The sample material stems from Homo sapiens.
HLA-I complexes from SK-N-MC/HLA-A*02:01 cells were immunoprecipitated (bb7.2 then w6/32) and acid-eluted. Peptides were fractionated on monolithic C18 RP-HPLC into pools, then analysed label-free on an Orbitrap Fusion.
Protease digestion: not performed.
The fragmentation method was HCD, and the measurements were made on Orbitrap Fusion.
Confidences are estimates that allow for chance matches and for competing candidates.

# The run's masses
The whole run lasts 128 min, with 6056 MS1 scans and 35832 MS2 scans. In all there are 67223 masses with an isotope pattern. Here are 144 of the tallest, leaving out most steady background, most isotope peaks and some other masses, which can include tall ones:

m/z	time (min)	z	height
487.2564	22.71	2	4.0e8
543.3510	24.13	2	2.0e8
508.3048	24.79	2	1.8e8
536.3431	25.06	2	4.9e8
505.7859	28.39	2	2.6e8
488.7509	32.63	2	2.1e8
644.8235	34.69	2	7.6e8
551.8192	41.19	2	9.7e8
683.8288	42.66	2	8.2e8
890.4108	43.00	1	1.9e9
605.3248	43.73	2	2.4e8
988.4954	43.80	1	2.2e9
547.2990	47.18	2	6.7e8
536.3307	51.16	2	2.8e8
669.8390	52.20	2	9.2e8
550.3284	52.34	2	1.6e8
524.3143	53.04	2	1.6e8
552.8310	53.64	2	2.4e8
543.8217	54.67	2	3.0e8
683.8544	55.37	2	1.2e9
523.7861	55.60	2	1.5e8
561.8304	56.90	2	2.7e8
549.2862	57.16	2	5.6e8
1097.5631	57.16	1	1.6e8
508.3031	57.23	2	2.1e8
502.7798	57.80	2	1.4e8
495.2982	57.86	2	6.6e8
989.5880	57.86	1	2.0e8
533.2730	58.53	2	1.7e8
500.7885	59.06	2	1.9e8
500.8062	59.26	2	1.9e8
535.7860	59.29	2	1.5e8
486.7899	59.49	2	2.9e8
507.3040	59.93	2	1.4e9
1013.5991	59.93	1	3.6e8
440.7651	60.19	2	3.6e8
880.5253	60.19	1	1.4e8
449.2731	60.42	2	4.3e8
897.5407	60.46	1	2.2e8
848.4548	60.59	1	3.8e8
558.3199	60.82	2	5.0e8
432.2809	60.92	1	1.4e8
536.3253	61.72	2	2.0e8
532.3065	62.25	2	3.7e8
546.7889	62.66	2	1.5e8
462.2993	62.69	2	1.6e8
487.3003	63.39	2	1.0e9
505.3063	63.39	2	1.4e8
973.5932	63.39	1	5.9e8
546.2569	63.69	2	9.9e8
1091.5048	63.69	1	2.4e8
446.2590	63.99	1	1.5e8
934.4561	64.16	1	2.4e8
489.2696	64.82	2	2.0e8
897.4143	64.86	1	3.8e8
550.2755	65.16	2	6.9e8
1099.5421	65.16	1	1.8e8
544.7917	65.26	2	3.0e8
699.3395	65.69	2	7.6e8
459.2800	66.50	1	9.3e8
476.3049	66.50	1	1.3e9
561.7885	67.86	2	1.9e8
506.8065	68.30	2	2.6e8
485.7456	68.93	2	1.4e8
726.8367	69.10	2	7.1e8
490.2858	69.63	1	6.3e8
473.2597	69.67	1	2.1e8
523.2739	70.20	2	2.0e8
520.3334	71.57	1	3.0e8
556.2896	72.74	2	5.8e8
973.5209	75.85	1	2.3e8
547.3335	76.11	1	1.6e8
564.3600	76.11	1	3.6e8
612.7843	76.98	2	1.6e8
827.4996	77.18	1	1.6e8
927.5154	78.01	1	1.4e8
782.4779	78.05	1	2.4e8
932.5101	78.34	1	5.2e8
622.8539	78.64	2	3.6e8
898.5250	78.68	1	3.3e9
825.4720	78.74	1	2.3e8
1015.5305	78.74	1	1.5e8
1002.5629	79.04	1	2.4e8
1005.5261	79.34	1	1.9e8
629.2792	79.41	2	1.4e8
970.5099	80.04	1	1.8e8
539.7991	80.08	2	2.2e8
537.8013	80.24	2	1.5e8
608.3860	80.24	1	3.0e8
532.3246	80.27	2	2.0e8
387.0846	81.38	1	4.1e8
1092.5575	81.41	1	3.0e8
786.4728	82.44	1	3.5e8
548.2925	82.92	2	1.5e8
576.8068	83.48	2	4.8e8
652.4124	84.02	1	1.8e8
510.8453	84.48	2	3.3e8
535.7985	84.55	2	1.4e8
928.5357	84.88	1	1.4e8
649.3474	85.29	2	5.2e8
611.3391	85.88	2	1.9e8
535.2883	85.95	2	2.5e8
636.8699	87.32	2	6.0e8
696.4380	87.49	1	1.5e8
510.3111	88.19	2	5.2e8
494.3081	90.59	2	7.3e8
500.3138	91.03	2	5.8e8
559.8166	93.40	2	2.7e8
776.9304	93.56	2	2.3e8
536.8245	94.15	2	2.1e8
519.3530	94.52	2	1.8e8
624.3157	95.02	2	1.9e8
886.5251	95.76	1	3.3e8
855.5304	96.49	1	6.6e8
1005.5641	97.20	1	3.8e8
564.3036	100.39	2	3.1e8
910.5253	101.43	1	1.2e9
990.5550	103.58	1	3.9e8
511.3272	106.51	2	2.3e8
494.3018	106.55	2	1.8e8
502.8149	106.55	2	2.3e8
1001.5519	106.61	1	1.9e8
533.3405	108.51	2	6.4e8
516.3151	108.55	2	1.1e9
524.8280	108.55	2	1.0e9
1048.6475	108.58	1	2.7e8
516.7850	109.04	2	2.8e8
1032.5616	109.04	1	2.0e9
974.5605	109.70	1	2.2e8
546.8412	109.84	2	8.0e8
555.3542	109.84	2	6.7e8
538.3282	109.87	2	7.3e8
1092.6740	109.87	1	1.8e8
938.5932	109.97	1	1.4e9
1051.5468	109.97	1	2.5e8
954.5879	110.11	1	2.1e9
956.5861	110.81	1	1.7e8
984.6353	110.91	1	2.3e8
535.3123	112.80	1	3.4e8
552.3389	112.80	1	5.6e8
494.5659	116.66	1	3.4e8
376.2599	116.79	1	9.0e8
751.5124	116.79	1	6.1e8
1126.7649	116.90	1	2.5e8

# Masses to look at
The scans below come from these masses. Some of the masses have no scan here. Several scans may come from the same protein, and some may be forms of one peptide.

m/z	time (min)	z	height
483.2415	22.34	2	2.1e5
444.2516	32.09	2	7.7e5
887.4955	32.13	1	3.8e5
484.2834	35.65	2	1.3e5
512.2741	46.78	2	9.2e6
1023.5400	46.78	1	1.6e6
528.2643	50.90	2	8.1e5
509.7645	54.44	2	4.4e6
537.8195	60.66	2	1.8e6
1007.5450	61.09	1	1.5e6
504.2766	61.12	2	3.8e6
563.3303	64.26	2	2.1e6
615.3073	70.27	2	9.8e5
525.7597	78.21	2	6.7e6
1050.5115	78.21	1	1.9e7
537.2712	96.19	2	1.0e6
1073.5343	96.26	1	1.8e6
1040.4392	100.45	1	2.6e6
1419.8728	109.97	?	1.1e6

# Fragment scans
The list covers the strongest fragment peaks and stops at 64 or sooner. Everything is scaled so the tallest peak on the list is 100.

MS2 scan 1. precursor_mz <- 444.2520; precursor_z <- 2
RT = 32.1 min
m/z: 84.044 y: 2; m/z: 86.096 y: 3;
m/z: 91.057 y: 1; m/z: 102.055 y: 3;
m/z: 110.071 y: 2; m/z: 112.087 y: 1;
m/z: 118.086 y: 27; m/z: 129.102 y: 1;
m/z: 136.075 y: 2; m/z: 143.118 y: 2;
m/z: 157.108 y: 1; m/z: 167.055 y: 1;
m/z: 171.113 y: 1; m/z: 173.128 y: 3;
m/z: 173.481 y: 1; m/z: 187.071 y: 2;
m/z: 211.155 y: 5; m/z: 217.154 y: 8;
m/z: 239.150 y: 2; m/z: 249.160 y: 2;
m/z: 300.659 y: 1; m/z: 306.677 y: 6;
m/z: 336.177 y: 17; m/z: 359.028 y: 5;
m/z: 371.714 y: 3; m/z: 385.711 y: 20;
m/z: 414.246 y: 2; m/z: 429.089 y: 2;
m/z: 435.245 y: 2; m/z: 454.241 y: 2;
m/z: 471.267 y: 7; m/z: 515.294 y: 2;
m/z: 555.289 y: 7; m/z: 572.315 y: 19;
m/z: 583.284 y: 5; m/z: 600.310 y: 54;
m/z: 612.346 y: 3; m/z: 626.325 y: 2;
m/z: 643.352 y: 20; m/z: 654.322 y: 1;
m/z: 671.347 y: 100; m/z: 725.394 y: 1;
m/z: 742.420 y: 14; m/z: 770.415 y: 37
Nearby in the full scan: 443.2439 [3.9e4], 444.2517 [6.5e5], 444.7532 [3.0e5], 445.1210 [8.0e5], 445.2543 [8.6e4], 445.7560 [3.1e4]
Suggested sequence: RVSAGEAVV (99%)
Protein: Proteasome subunit beta type-9 (PSMB9, P28065)
Fragment annotation: 84.044 [imm(E-H2O)]; 102.055 [imm(E)]; 112.087 [imm(R-NH3)]; 118.086 [y1]; 143.118 [int(AV-CO)]; 171.113 [int(AV)]; 187.071 [int(GE)]; 217.154 [y2]; 239.150 [b2-NH3]; 300.659 [b6++]; 336.177 [b7++]; 385.711 [b8++]; 414.246 [b4]; 435.245 [parent-H2O++]; 454.241 [b5-NH3]; 471.267 [b5]; 572.315 [a6]; 583.284 [b6-NH3]; 600.310 [b6]; 643.352 [a7]; 654.322 [b7-NH3]; 671.347 [b7]; 742.420 [a8]; 770.415 [b8]

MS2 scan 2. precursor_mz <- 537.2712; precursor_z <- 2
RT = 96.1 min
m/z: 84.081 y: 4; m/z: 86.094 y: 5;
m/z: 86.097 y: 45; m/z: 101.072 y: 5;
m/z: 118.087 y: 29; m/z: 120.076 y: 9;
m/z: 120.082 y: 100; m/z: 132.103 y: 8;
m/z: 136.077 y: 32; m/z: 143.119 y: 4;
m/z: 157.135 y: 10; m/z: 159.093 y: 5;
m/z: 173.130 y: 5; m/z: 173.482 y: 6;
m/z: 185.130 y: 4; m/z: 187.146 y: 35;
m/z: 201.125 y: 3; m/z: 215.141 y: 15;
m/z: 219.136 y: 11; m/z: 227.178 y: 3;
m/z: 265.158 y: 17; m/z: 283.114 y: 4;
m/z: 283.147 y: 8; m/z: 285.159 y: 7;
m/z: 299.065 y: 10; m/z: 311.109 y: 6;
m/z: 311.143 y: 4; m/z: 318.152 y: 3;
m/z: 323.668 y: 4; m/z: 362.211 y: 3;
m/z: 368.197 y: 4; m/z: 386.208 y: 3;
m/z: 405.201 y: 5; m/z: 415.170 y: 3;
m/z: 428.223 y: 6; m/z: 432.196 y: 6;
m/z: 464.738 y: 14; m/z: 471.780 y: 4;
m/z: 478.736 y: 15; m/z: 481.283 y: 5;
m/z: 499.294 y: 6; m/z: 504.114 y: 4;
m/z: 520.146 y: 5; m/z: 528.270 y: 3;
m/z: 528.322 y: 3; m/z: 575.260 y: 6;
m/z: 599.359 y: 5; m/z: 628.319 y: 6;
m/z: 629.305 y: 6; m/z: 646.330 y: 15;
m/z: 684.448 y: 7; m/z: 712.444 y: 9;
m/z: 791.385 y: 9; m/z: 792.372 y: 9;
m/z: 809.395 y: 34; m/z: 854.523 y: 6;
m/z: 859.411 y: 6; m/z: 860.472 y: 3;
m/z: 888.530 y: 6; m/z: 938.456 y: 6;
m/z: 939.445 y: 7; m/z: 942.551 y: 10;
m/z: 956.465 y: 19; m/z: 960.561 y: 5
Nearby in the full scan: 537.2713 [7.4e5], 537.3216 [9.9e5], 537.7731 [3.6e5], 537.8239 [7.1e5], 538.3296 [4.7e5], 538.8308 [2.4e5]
Suggested sequence: TLNGLM(ox)YFV (99%)
Protein: Kelch-like protein 21 (KLHL21, Q9UJP4)
Fragment annotation: 86.097 [imm(L/I)]; 118.087 [y1]; 120.082 [imm(F)]; 136.077 [imm(Y)]; 187.146 [a2]; 215.141 [b2]; 265.158 [y2]; 283.114 [int(M(ox)Y-CO)]; 283.147 [int(YF-CO)]; 285.159 [int(LNG)]; 311.109 [int(M(ox)Y)]; 311.143 [int(YF)]; 318.152 [int(GLM(ox))]; 368.197 [b4-H2O]; 386.208 [b4]; 428.223 [y3]; 432.196 [int(NGLM(ox))]; 481.283 [b5-H2O]; 499.294 [b5]; 528.270 [parent-H2O++]; 575.260 [y4]; 628.319 [b6-H2O]; 629.305 [b6-NH3]; 646.330 [b6]; 791.385 [b7-H2O]; 792.372 [b7-NH3]; 809.395 [b7]; 859.411 [y7]; 938.456 [b8-H2O]; 939.445 [b8-NH3]; 956.465 [b8]

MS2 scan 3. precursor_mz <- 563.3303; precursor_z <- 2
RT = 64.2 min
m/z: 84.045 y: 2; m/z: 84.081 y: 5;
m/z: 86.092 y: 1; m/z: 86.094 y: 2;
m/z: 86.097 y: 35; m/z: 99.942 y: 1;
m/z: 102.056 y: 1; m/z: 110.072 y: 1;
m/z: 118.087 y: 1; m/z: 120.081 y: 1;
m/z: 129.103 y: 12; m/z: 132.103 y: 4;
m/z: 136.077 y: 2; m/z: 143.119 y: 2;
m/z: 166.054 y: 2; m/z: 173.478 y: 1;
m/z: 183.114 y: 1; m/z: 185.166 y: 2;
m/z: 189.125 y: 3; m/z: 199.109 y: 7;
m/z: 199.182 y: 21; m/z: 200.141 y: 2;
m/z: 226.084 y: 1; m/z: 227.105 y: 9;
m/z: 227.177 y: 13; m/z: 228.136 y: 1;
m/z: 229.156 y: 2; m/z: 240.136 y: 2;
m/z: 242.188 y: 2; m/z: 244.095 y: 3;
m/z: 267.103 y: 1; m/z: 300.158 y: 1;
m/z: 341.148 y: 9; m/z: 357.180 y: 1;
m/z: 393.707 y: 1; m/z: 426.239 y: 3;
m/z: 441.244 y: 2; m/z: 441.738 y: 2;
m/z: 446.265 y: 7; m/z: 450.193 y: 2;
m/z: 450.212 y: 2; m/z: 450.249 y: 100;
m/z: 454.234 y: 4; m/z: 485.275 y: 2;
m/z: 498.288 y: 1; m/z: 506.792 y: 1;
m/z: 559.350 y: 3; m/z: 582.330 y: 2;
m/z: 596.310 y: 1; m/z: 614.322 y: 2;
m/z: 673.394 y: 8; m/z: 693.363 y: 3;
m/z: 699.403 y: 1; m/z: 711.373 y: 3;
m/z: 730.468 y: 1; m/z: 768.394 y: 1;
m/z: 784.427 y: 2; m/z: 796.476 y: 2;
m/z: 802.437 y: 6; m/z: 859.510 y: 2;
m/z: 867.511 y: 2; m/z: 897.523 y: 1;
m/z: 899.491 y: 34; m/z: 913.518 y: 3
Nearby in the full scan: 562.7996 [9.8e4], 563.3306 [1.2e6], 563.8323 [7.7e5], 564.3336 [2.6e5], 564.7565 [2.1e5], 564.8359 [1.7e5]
Suggested sequence: LLPENLKEGL (99%)
Protein: LON peptidase N-terminal domain and RING finger protein 1 (LONRF1, Q17RB8)
Fragment annotation: 84.045 [imm(E-H2O)]; 84.081 [imm(K-NH3)]; 86.097 [imm(L/I)]; 102.056 [imm(E)]; 132.103 [y1]; 189.125 [y2]; 199.109 [int(PE-CO)]; 199.182 [a2]; 200.141 [int(NL-CO)]; 226.084 [int(EN-H2O)]; 227.105 [int(PE)]; 227.177 [b2]; 228.136 [int(NL)]; 242.188 [int(LK)]; 244.095 [int(EN)]; 300.158 [y3-H2O]; 341.148 [int(PEN)]; 357.180 [int(ENL)]; 441.244 [y8-H2O++]; 441.738 [y8-NH3++]; 446.265 [y4]; 450.249 [y8++]; 454.234 [int(LPEN)]; 485.275 [int(ENLK)]; 506.792 [y9++]; 559.350 [y5]; 582.330 [int(PENLK)]; 673.394 [y6]; 711.373 [int(PENLKE)]; 784.427 [y7-H2O]; 802.437 [y7]; 899.491 [y8]

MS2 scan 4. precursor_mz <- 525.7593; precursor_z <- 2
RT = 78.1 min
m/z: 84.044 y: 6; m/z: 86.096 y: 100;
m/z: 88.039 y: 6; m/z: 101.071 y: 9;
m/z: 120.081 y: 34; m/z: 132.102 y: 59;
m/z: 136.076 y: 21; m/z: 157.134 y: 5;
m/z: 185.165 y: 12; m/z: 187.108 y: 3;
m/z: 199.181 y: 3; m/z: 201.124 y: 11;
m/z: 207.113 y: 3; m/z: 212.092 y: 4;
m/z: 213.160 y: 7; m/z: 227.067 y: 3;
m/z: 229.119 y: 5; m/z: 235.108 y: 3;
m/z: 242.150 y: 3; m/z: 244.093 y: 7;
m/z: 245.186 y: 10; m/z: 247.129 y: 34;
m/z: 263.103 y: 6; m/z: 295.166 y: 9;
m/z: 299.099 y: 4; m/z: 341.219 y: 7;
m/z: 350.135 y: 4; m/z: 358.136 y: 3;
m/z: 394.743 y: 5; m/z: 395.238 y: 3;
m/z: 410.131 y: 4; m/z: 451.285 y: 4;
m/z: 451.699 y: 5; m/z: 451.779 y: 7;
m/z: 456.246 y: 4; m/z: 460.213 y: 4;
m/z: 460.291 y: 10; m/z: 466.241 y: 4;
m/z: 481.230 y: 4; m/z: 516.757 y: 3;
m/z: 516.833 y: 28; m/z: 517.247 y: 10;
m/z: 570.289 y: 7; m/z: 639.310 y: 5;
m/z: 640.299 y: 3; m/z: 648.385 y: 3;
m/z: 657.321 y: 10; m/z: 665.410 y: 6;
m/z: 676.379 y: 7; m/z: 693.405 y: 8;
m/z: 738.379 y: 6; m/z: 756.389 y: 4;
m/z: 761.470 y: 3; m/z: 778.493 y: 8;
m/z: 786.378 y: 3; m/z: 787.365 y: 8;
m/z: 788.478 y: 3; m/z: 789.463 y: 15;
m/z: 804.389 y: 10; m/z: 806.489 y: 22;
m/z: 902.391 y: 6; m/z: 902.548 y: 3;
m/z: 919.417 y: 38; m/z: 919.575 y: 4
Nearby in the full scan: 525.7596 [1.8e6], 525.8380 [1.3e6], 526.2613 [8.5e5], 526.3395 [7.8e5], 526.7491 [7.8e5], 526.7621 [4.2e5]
Suggested sequence: VLQDNSFDL (99%)
Protein: Bromodomain adjacent to zinc finger domain protein 2A (BAZ2A, Q9UIF9)
Fragment annotation: 84.044 [imm(Q-NH3)]; 86.096 [imm(L/I)]; 88.039 [imm(D)]; 101.071 [imm(Q)]; 120.081 [imm(F)]; 132.102 [y1]; 185.165 [a2]; 207.113 [int(SF-CO)]; 213.160 [b2]; 229.119 [y2-H2O]; 235.108 [int(SF)]; 242.150 [int(LQ)]; 244.093 [int(QD)]; 247.129 [y2]; 263.103 [int(FD)]; 341.219 [b3]; 350.135 [int(SFD)]; 358.136 [int(QDN)]; 456.246 [b4]; 481.230 [y4]; 516.757 [parent-H2O++]; 517.247 [parent-NH3++]; 570.289 [b5]; 639.310 [b6-H2O]; 640.299 [b6-NH3]; 657.321 [b6]; 786.378 [b7-H2O]; 787.365 [b7-NH3]; 804.389 [b7]; 902.391 [b8-NH3]; 919.417 [b8]

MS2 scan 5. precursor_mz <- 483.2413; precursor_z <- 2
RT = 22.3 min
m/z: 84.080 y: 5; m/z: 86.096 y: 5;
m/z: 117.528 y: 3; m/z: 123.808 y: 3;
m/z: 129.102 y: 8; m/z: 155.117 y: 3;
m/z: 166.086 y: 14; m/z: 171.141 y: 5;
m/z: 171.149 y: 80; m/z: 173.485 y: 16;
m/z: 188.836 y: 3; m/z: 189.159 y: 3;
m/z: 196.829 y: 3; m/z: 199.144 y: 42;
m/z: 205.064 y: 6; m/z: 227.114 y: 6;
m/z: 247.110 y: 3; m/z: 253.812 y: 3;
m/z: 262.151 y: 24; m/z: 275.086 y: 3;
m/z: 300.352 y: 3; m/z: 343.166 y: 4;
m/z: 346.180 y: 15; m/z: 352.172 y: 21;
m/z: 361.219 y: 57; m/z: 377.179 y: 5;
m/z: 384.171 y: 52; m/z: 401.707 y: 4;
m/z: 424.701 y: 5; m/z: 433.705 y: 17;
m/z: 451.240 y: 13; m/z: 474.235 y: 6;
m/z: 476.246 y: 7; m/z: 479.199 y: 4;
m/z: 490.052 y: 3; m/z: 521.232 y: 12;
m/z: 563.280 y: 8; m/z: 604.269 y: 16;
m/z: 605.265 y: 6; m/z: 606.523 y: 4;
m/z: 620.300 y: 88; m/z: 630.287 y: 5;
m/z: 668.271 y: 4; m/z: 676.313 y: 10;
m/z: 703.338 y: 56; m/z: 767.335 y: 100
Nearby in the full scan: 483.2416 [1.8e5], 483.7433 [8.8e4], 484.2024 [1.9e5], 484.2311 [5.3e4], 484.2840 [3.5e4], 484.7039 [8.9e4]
Suggested sequence: VVM(ox)GSDSRV (98%)
Protein: Proteasome subunit beta type-9 (PSMB9, P28065)
Fragment annotation: 171.149 [a2]; 199.144 [b2]; 205.064 [int(M(ox)G)]; 247.110 [int(VM(ox))]; 346.180 [b3]; 352.172 [y7-CH4SO++]; 361.219 [y3]; 384.171 [y7++]; 401.707 [y8-CH4SO++]; 424.701 [b8++]; 433.705 [y8++]; 451.240 [parent-CH4SO++]; 474.235 [parent-H2O++]; 476.246 [y4]; 563.280 [y5]; 605.265 [b6]; 620.300 [y6]; 703.338 [y7-CH4SO]; 767.335 [y7]

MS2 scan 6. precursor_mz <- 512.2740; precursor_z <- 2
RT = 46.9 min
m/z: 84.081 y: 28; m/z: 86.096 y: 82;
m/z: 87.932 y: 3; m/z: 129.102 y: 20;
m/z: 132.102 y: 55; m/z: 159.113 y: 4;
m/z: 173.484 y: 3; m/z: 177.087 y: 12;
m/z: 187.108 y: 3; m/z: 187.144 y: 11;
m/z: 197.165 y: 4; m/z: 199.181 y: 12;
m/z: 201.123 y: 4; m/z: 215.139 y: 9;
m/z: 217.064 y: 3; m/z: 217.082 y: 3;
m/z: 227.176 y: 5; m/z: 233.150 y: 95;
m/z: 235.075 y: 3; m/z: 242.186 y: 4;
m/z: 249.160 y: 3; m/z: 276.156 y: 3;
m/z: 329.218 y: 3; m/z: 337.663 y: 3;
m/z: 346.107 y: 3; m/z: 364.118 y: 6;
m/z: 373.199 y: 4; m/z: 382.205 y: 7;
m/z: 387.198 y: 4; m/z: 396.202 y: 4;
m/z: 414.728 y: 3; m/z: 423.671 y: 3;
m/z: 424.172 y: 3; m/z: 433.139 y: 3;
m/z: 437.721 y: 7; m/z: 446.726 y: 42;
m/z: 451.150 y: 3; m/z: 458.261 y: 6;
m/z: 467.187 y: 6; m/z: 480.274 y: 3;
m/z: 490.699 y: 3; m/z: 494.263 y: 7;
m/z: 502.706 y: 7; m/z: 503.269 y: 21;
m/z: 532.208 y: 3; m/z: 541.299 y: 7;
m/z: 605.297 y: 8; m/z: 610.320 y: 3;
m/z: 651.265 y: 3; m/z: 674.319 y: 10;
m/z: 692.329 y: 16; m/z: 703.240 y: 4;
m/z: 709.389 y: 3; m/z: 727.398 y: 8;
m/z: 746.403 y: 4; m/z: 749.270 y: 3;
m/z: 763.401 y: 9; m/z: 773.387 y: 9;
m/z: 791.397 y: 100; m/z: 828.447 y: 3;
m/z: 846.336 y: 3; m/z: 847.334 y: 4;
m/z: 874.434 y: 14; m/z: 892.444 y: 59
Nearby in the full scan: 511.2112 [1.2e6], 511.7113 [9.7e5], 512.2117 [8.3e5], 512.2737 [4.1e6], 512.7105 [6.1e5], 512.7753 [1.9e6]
Suggested sequence: KLSEM(ox)SVTL (99%)
Protein: Kinesin-like protein KIF1A (KIF1A, Q12756)
Fragment annotation: 84.081 [imm(K-NH3)]; 86.096 [imm(L/I)]; 132.102 [y1]; 159.113 [int(SV-CO)]; 187.108 [int(SV)]; 201.123 [int(LS)]; 215.139 [y2-H2O]; 217.064 [int(M(ox)S-H2O)]; 217.082 [int(SE)]; 233.150 [y2]; 235.075 [int(M(ox)S)]; 242.186 [b2]; 329.218 [b3]; 337.663 [b6-H2O++]; 346.107 [int(SEM(ox)-H2O)]; 364.118 [int(SEM(ox))]; 387.198 [b7-H2O++]; 396.202 [b7++]; 437.721 [b8-H2O++]; 446.726 [b8++]; 451.150 [int(SEM(ox)S)]; 458.261 [b4]; 480.274 [parent-CH4SO++]; 503.269 [parent-H2O++]; 541.299 [b5-CH4SO]; 605.297 [b5]; 674.319 [b6-H2O]; 692.329 [b6]; 727.398 [b7-CH4SO]; 763.401 [a7]; 773.387 [b7-H2O]; 791.397 [b7]; 828.447 [b8-CH4SO]; 874.434 [b8-H2O]; 892.444 [b8]

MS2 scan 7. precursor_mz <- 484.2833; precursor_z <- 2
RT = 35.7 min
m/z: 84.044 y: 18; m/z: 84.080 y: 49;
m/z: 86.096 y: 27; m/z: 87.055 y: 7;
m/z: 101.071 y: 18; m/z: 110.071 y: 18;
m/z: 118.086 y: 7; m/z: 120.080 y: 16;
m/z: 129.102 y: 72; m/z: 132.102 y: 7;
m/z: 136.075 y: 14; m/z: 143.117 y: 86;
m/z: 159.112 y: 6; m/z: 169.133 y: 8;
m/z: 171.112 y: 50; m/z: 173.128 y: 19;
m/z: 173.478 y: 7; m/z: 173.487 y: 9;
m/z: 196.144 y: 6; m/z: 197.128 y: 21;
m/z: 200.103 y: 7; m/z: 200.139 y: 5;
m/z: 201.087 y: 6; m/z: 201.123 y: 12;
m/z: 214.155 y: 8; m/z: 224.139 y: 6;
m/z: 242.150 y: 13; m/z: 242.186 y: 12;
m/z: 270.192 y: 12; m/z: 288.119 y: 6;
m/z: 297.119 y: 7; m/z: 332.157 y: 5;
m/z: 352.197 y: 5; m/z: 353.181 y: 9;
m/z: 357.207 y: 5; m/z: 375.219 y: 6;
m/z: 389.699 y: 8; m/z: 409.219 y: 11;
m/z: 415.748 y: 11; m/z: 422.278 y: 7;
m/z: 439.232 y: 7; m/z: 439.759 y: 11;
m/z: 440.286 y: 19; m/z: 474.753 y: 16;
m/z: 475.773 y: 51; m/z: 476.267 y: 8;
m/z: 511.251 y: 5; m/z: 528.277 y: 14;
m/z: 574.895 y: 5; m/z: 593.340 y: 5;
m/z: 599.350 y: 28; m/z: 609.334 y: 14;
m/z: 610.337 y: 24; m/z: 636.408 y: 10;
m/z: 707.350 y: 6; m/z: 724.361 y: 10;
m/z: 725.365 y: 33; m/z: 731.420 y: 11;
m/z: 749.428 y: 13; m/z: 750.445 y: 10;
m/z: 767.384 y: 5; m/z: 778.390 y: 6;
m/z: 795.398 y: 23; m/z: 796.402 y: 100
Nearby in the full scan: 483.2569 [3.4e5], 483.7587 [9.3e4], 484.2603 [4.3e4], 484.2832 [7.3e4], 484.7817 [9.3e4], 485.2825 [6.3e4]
Suggested sequence: KLPTPVNQA (99%)
Protein: Transcriptional regulator Kaiso (ZBTB33, Q86T24)
Fragment annotation: 84.044 [imm(Q-NH3)]; 84.080 [imm(K-NH3)]; 86.096 [imm(L/I)]; 87.055 [imm(N)]; 101.071 [imm(Q)]; 200.103 [y2-H2O]; 201.087 [y2-NH3]; 242.186 [b2]; 332.157 [y3]; 422.278 [b4-H2O]; 439.759 [b8++]; 440.286 [b4]; 475.773 [parent-NH3++]; 511.251 [y5-NH3]; 528.277 [y5]; 636.408 [b6]; 750.445 [b7]
Likely interfering peptide: AVADTVYRA (2+), giving 171.112 [b2]; 242.150 [b3]; 409.219 [y3]; 609.334 [y5]; 724.361 [y6]; 795.398 [y7]

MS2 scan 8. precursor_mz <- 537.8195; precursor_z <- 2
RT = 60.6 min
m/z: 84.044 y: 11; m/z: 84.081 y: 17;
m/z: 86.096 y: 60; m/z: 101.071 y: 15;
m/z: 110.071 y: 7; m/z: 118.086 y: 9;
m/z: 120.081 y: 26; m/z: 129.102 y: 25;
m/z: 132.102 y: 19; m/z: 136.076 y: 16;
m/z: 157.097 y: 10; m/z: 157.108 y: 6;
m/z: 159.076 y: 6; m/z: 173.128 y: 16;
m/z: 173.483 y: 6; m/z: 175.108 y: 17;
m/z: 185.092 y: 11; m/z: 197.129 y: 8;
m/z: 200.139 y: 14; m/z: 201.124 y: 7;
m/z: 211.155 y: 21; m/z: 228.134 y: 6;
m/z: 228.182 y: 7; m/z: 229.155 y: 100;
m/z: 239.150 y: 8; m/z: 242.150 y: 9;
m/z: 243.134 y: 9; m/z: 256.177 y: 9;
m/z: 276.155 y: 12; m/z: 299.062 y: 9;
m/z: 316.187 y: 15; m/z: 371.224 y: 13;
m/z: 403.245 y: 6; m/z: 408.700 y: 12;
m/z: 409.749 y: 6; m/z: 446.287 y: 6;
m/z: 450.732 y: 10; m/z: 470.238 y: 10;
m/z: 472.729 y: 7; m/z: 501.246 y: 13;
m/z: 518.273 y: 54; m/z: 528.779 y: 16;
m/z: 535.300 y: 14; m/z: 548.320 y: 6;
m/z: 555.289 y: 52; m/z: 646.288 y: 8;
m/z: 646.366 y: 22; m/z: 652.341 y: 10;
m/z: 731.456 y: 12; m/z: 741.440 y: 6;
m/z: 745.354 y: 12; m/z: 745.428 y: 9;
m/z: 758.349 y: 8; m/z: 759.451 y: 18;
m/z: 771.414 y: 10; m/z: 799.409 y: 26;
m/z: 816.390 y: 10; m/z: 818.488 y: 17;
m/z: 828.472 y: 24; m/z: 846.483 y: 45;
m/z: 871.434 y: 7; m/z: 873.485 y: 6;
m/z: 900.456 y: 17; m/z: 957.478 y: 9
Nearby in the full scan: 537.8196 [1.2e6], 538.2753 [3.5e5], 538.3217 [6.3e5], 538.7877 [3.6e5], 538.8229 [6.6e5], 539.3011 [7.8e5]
Suggested sequence: RVFDKLSPL (99%)
Protein: Proteasome subunit beta type-9 (PSMB9, P28065)
Fragment annotation: 84.081 [imm(K-NH3)]; 86.096 [imm(L/I)]; 120.081 [imm(F)]; 132.102 [y1]; 157.097 [int(SP-CO)]; 173.128 [int(LS-CO)]; 185.092 [int(SP)]; 201.124 [int(LS)]; 228.182 [a2]; 229.155 [y2]; 239.150 [b2-NH3]; 256.177 [b2]; 316.187 [y3]; 371.224 [b6-H2O++]; 403.245 [b3]; 501.246 [b4-NH3]; 518.273 [b4]; 646.366 [b5]; 731.456 [a6]; 741.440 [b6-H2O]; 759.451 [b6]; 818.488 [a7]; 828.472 [b7-H2O]; 846.483 [b7]

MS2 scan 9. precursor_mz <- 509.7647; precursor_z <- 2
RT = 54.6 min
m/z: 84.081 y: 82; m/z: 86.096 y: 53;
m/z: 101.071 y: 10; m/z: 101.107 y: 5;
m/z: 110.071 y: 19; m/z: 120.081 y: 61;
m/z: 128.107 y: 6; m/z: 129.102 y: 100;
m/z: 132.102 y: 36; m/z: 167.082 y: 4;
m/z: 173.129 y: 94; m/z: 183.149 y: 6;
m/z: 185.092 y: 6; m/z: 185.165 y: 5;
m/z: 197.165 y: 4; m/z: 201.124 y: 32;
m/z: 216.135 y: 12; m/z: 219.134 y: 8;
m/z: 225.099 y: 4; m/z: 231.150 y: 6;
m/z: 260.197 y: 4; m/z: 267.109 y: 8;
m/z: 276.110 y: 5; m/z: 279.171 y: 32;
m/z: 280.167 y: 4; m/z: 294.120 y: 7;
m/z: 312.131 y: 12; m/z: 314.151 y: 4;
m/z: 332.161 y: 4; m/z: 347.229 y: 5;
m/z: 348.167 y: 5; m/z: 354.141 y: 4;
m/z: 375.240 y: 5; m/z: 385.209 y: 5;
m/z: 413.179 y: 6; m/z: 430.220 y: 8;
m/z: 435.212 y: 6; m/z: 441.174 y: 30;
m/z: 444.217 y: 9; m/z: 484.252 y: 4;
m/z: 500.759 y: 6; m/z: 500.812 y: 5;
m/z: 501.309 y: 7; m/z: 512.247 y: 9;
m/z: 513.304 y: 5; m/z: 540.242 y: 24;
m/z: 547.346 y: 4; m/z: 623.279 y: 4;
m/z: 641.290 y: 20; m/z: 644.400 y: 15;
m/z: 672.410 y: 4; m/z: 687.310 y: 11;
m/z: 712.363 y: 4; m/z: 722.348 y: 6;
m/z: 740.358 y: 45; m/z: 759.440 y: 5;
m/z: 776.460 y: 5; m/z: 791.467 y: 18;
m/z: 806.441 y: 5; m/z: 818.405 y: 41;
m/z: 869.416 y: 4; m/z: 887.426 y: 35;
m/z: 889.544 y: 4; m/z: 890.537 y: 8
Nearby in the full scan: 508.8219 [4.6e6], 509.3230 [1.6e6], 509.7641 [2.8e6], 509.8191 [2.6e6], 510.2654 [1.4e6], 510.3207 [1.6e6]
Suggested sequence: TVSSHEVFL (65%); VTDSHTVFI (30%)
Protein: Sorting nexin-5 (SNX5, Q9Y5X3), if the peptide is right
Fragment annotation for the leading candidate: 86.096 [imm(L/I)]; 110.071 [imm(H)]; 120.081 [imm(F)]; 132.102 [y1]; 173.129 [a2]; 201.124 [b2]; 225.099 [int(SH)]; 267.109 [int(HE)]; 279.171 [y2]; 294.120 [int(SSH-H2O)]; 312.131 [int(SSH)]; 354.141 [int(SHE)]; 435.212 [b8-H2O++]; 441.174 [int(SSHE)]; 444.217 [b8++]; 484.252 [a5]; 500.759 [parent-H2O++]; 512.247 [b5]; 623.279 [b6-H2O]; 641.290 [b6]; 712.363 [a7]; 722.348 [b7-H2O]; 740.358 [b7]; 818.405 [y7]; 869.416 [b8-H2O]; 887.426 [b8]
Likely interfering peptide: KVFPSISKL (2+), giving 260.197 [y2]; 347.229 [y3]; 375.240 [b3]; 547.346 [y5]; 644.400 [y6]; 672.410 [b6]; 759.440 [b7]; 791.467 [y7]; 890.537 [y8]

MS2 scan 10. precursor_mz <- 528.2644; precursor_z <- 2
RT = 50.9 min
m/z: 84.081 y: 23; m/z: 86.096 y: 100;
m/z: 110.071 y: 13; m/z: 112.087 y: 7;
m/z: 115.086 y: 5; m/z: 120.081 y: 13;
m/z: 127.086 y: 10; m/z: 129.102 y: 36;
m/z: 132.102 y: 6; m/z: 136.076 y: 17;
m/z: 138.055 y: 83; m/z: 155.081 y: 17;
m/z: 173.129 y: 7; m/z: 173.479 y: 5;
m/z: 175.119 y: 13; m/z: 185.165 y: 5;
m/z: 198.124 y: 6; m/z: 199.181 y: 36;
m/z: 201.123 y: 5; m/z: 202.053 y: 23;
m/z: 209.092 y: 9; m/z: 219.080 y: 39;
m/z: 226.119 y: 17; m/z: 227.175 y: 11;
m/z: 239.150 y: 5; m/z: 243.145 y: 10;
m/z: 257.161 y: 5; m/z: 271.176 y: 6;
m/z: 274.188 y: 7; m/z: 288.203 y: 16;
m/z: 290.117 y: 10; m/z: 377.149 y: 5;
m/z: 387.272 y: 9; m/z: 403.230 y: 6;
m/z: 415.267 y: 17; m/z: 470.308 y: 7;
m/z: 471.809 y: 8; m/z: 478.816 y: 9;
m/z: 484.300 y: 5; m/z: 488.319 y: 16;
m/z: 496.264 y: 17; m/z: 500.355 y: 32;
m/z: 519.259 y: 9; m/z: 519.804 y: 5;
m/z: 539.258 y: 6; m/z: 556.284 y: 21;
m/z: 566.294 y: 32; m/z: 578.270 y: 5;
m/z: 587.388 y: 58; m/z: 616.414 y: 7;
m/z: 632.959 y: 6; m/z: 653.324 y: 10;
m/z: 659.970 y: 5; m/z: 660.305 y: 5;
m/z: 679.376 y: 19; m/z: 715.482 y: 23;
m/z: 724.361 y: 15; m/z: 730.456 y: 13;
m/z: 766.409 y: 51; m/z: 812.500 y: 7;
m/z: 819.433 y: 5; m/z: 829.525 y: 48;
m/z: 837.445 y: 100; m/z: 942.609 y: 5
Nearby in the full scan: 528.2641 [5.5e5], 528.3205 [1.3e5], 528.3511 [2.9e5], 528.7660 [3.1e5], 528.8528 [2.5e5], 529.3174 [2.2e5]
Suggested sequence: AM(ox)ASLYDRI (99%)
Protein: F-box only protein 10 (FBXO10, Q9UK96)
Fragment annotation: 86.096 [imm(L/I)]; 112.087 [imm(R-NH3)]; 132.102 [y1]; 136.076 [imm(Y)]; 155.081 [b2-CH4SO]; 219.080 [b2]; 226.119 [b3-CH4SO]; 271.176 [y2-NH3]; 288.203 [y2]; 290.117 [b3]; 377.149 [b4]; 403.230 [y3]; 496.264 [parent-CH4SO++]; 519.259 [parent-H2O++]; 566.294 [y4]; 679.376 [y5]; 766.409 [y6]; 819.433 [y7-H2O]; 837.445 [y7]

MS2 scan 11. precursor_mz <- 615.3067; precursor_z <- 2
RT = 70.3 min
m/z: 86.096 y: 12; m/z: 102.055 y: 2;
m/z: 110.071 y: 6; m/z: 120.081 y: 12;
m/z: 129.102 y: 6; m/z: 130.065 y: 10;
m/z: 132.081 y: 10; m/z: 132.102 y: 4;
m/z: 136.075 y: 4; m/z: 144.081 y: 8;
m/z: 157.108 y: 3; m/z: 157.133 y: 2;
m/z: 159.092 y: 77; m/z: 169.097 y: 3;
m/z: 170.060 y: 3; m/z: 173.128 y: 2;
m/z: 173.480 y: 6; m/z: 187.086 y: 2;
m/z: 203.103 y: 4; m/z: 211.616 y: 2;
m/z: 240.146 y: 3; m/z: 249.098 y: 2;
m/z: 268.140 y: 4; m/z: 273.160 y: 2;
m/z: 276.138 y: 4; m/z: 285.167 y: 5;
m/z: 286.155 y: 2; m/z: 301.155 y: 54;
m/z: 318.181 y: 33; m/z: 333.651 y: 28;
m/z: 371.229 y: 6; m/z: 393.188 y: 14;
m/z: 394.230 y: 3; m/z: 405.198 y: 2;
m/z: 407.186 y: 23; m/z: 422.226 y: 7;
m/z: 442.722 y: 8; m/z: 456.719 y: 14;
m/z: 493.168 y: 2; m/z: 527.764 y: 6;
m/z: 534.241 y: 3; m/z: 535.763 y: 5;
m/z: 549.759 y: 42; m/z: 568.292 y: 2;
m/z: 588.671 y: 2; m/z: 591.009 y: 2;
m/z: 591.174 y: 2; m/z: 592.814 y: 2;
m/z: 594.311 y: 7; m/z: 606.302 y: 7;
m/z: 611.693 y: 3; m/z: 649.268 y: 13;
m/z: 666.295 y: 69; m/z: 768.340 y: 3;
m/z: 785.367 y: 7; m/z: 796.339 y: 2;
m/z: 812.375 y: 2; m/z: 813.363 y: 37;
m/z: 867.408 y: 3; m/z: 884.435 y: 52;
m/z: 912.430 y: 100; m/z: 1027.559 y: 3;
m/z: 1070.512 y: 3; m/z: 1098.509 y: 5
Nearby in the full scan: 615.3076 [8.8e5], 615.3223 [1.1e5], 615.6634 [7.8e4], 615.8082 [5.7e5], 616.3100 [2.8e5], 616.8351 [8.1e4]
Suggested sequence: RQHEDFVWL (99%)
Protein: Sorting nexin-5 (SNX5, Q9Y5X3)
Fragment annotation: 86.096 [imm(L/I)]; 102.055 [imm(E)]; 110.071 [imm(H)]; 120.081 [imm(F)]; 132.102 [y1]; 159.092 [imm(W)]; 268.140 [b2-NH3]; 276.138 [b4++]; 285.167 [b2]; 286.155 [int(VW)]; 318.181 [y2]; 333.651 [b5++]; 394.230 [a3]; 405.198 [b3-NH3]; 407.186 [b6++]; 422.226 [b3]; 456.719 [b7++]; 534.241 [b4-NH3]; 549.759 [b8++]; 606.302 [parent-H2O++]; 649.268 [b5-NH3]; 666.295 [b5]; 785.367 [a6]; 796.339 [b6-NH3]; 813.363 [b6]; 884.435 [a7]; 912.430 [b7]; 1070.512 [a8]; 1098.509 [b8]

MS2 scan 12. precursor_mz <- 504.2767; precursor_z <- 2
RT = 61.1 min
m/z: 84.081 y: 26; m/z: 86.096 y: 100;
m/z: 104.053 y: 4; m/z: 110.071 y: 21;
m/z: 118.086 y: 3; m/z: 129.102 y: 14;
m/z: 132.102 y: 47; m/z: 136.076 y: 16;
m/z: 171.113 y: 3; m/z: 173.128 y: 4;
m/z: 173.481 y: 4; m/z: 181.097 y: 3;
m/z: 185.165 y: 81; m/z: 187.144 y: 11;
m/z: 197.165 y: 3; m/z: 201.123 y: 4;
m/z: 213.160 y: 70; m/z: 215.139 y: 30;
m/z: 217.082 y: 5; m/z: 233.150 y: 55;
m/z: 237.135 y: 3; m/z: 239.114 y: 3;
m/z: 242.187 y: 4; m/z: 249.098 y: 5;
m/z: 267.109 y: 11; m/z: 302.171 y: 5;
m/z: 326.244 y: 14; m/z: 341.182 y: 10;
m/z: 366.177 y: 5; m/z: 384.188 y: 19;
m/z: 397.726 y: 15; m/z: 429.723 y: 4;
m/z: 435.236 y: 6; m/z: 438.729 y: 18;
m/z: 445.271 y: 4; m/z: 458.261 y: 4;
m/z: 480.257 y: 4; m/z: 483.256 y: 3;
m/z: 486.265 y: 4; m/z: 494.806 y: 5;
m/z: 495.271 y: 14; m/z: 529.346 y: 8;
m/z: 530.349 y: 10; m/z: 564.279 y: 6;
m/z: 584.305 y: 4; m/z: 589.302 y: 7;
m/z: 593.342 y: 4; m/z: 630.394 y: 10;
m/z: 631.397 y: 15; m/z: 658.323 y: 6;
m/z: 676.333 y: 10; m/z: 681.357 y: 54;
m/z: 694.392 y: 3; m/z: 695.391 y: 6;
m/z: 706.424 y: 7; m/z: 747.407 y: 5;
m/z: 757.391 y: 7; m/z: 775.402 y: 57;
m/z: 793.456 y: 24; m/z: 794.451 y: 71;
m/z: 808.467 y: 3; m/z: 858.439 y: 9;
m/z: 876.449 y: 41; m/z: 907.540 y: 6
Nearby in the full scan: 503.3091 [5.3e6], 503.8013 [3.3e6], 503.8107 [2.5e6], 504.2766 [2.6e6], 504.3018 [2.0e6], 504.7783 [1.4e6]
Against scan 6, this peptide measures about 15.99 Da lighter. Recurring here: scan 6's b2, b4, y1 and y2. Shifted by that mass, divided by the ion's charge: scan 6's b5 to 589.302, b6 to 676.333, b7 to 775.402, b8 to 876.449, b8++ to 438.729.
Suggested sequence: KLSEMSVTL (99%)
Protein: Kinesin-like protein KIF1A (KIF1A, Q12756)
Fragment annotation: 84.081 [imm(K-NH3)]; 86.096 [imm(L/I)]; 104.053 [imm(M)]; 132.102 [y1]; 173.128 [int(LS-CO)]; 201.123 [int(LS)]; 215.139 [y2-H2O]; 217.082 [int(SE)]; 233.150 [y2]; 242.187 [b2]; 429.723 [b8-H2O++]; 438.729 [b8++]; 458.261 [b4]; 495.271 [parent-H2O++]; 589.302 [b5]; 658.323 [b6-H2O]; 676.333 [b6]; 747.407 [a7]; 757.391 [b7-H2O]; 775.402 [b7]; 858.439 [b8-H2O]; 876.449 [b8]

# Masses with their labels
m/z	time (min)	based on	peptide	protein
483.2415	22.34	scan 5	VVM(ox)GSDSRV	PSMB9
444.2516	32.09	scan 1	RVSAGEAVV	PSMB9
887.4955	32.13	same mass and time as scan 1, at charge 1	RVSAGEAVV	PSMB9
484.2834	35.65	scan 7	KLPTPVNQA	ZBTB33
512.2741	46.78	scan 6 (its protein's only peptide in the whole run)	KLSEM(ox)SVTL	KIF1A (rests on one peptide)
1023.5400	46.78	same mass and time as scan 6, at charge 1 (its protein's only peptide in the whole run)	KLSEM(ox)SVTL	KIF1A (rests on one peptide)
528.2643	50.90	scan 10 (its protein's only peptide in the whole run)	AM(ox)ASLYDRI	FBXO10 (rests on one peptide)
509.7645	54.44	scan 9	TVSSHEVFL (uncertain)	SNX5, if the peptide is right
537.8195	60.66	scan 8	RVFDKLSPL	PSMB9
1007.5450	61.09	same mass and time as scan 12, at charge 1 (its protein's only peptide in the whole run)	KLSEMSVTL	KIF1A (rests on one peptide)
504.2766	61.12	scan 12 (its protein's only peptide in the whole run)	KLSEMSVTL	KIF1A (rests on one peptide)
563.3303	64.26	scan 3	LLPENLKEGL	LONRF1
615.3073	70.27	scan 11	RQHEDFVWL	SNX5
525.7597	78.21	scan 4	VLQDNSFDL	BAZ2A
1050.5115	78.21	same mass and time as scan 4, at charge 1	VLQDNSFDL	BAZ2A
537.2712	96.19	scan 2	TLNGLM(ox)YFV	KLHL21
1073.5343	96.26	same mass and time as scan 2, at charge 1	TLNGLM(ox)YFV	KLHL21
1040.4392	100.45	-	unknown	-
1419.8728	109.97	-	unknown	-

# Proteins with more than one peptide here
- Scans 1, 5 and 8: 3 peptides of Proteasome subunit beta type-9 (PSMB9, P28065). These scans cover residues 32-47 and 49-57 of its 219 residues.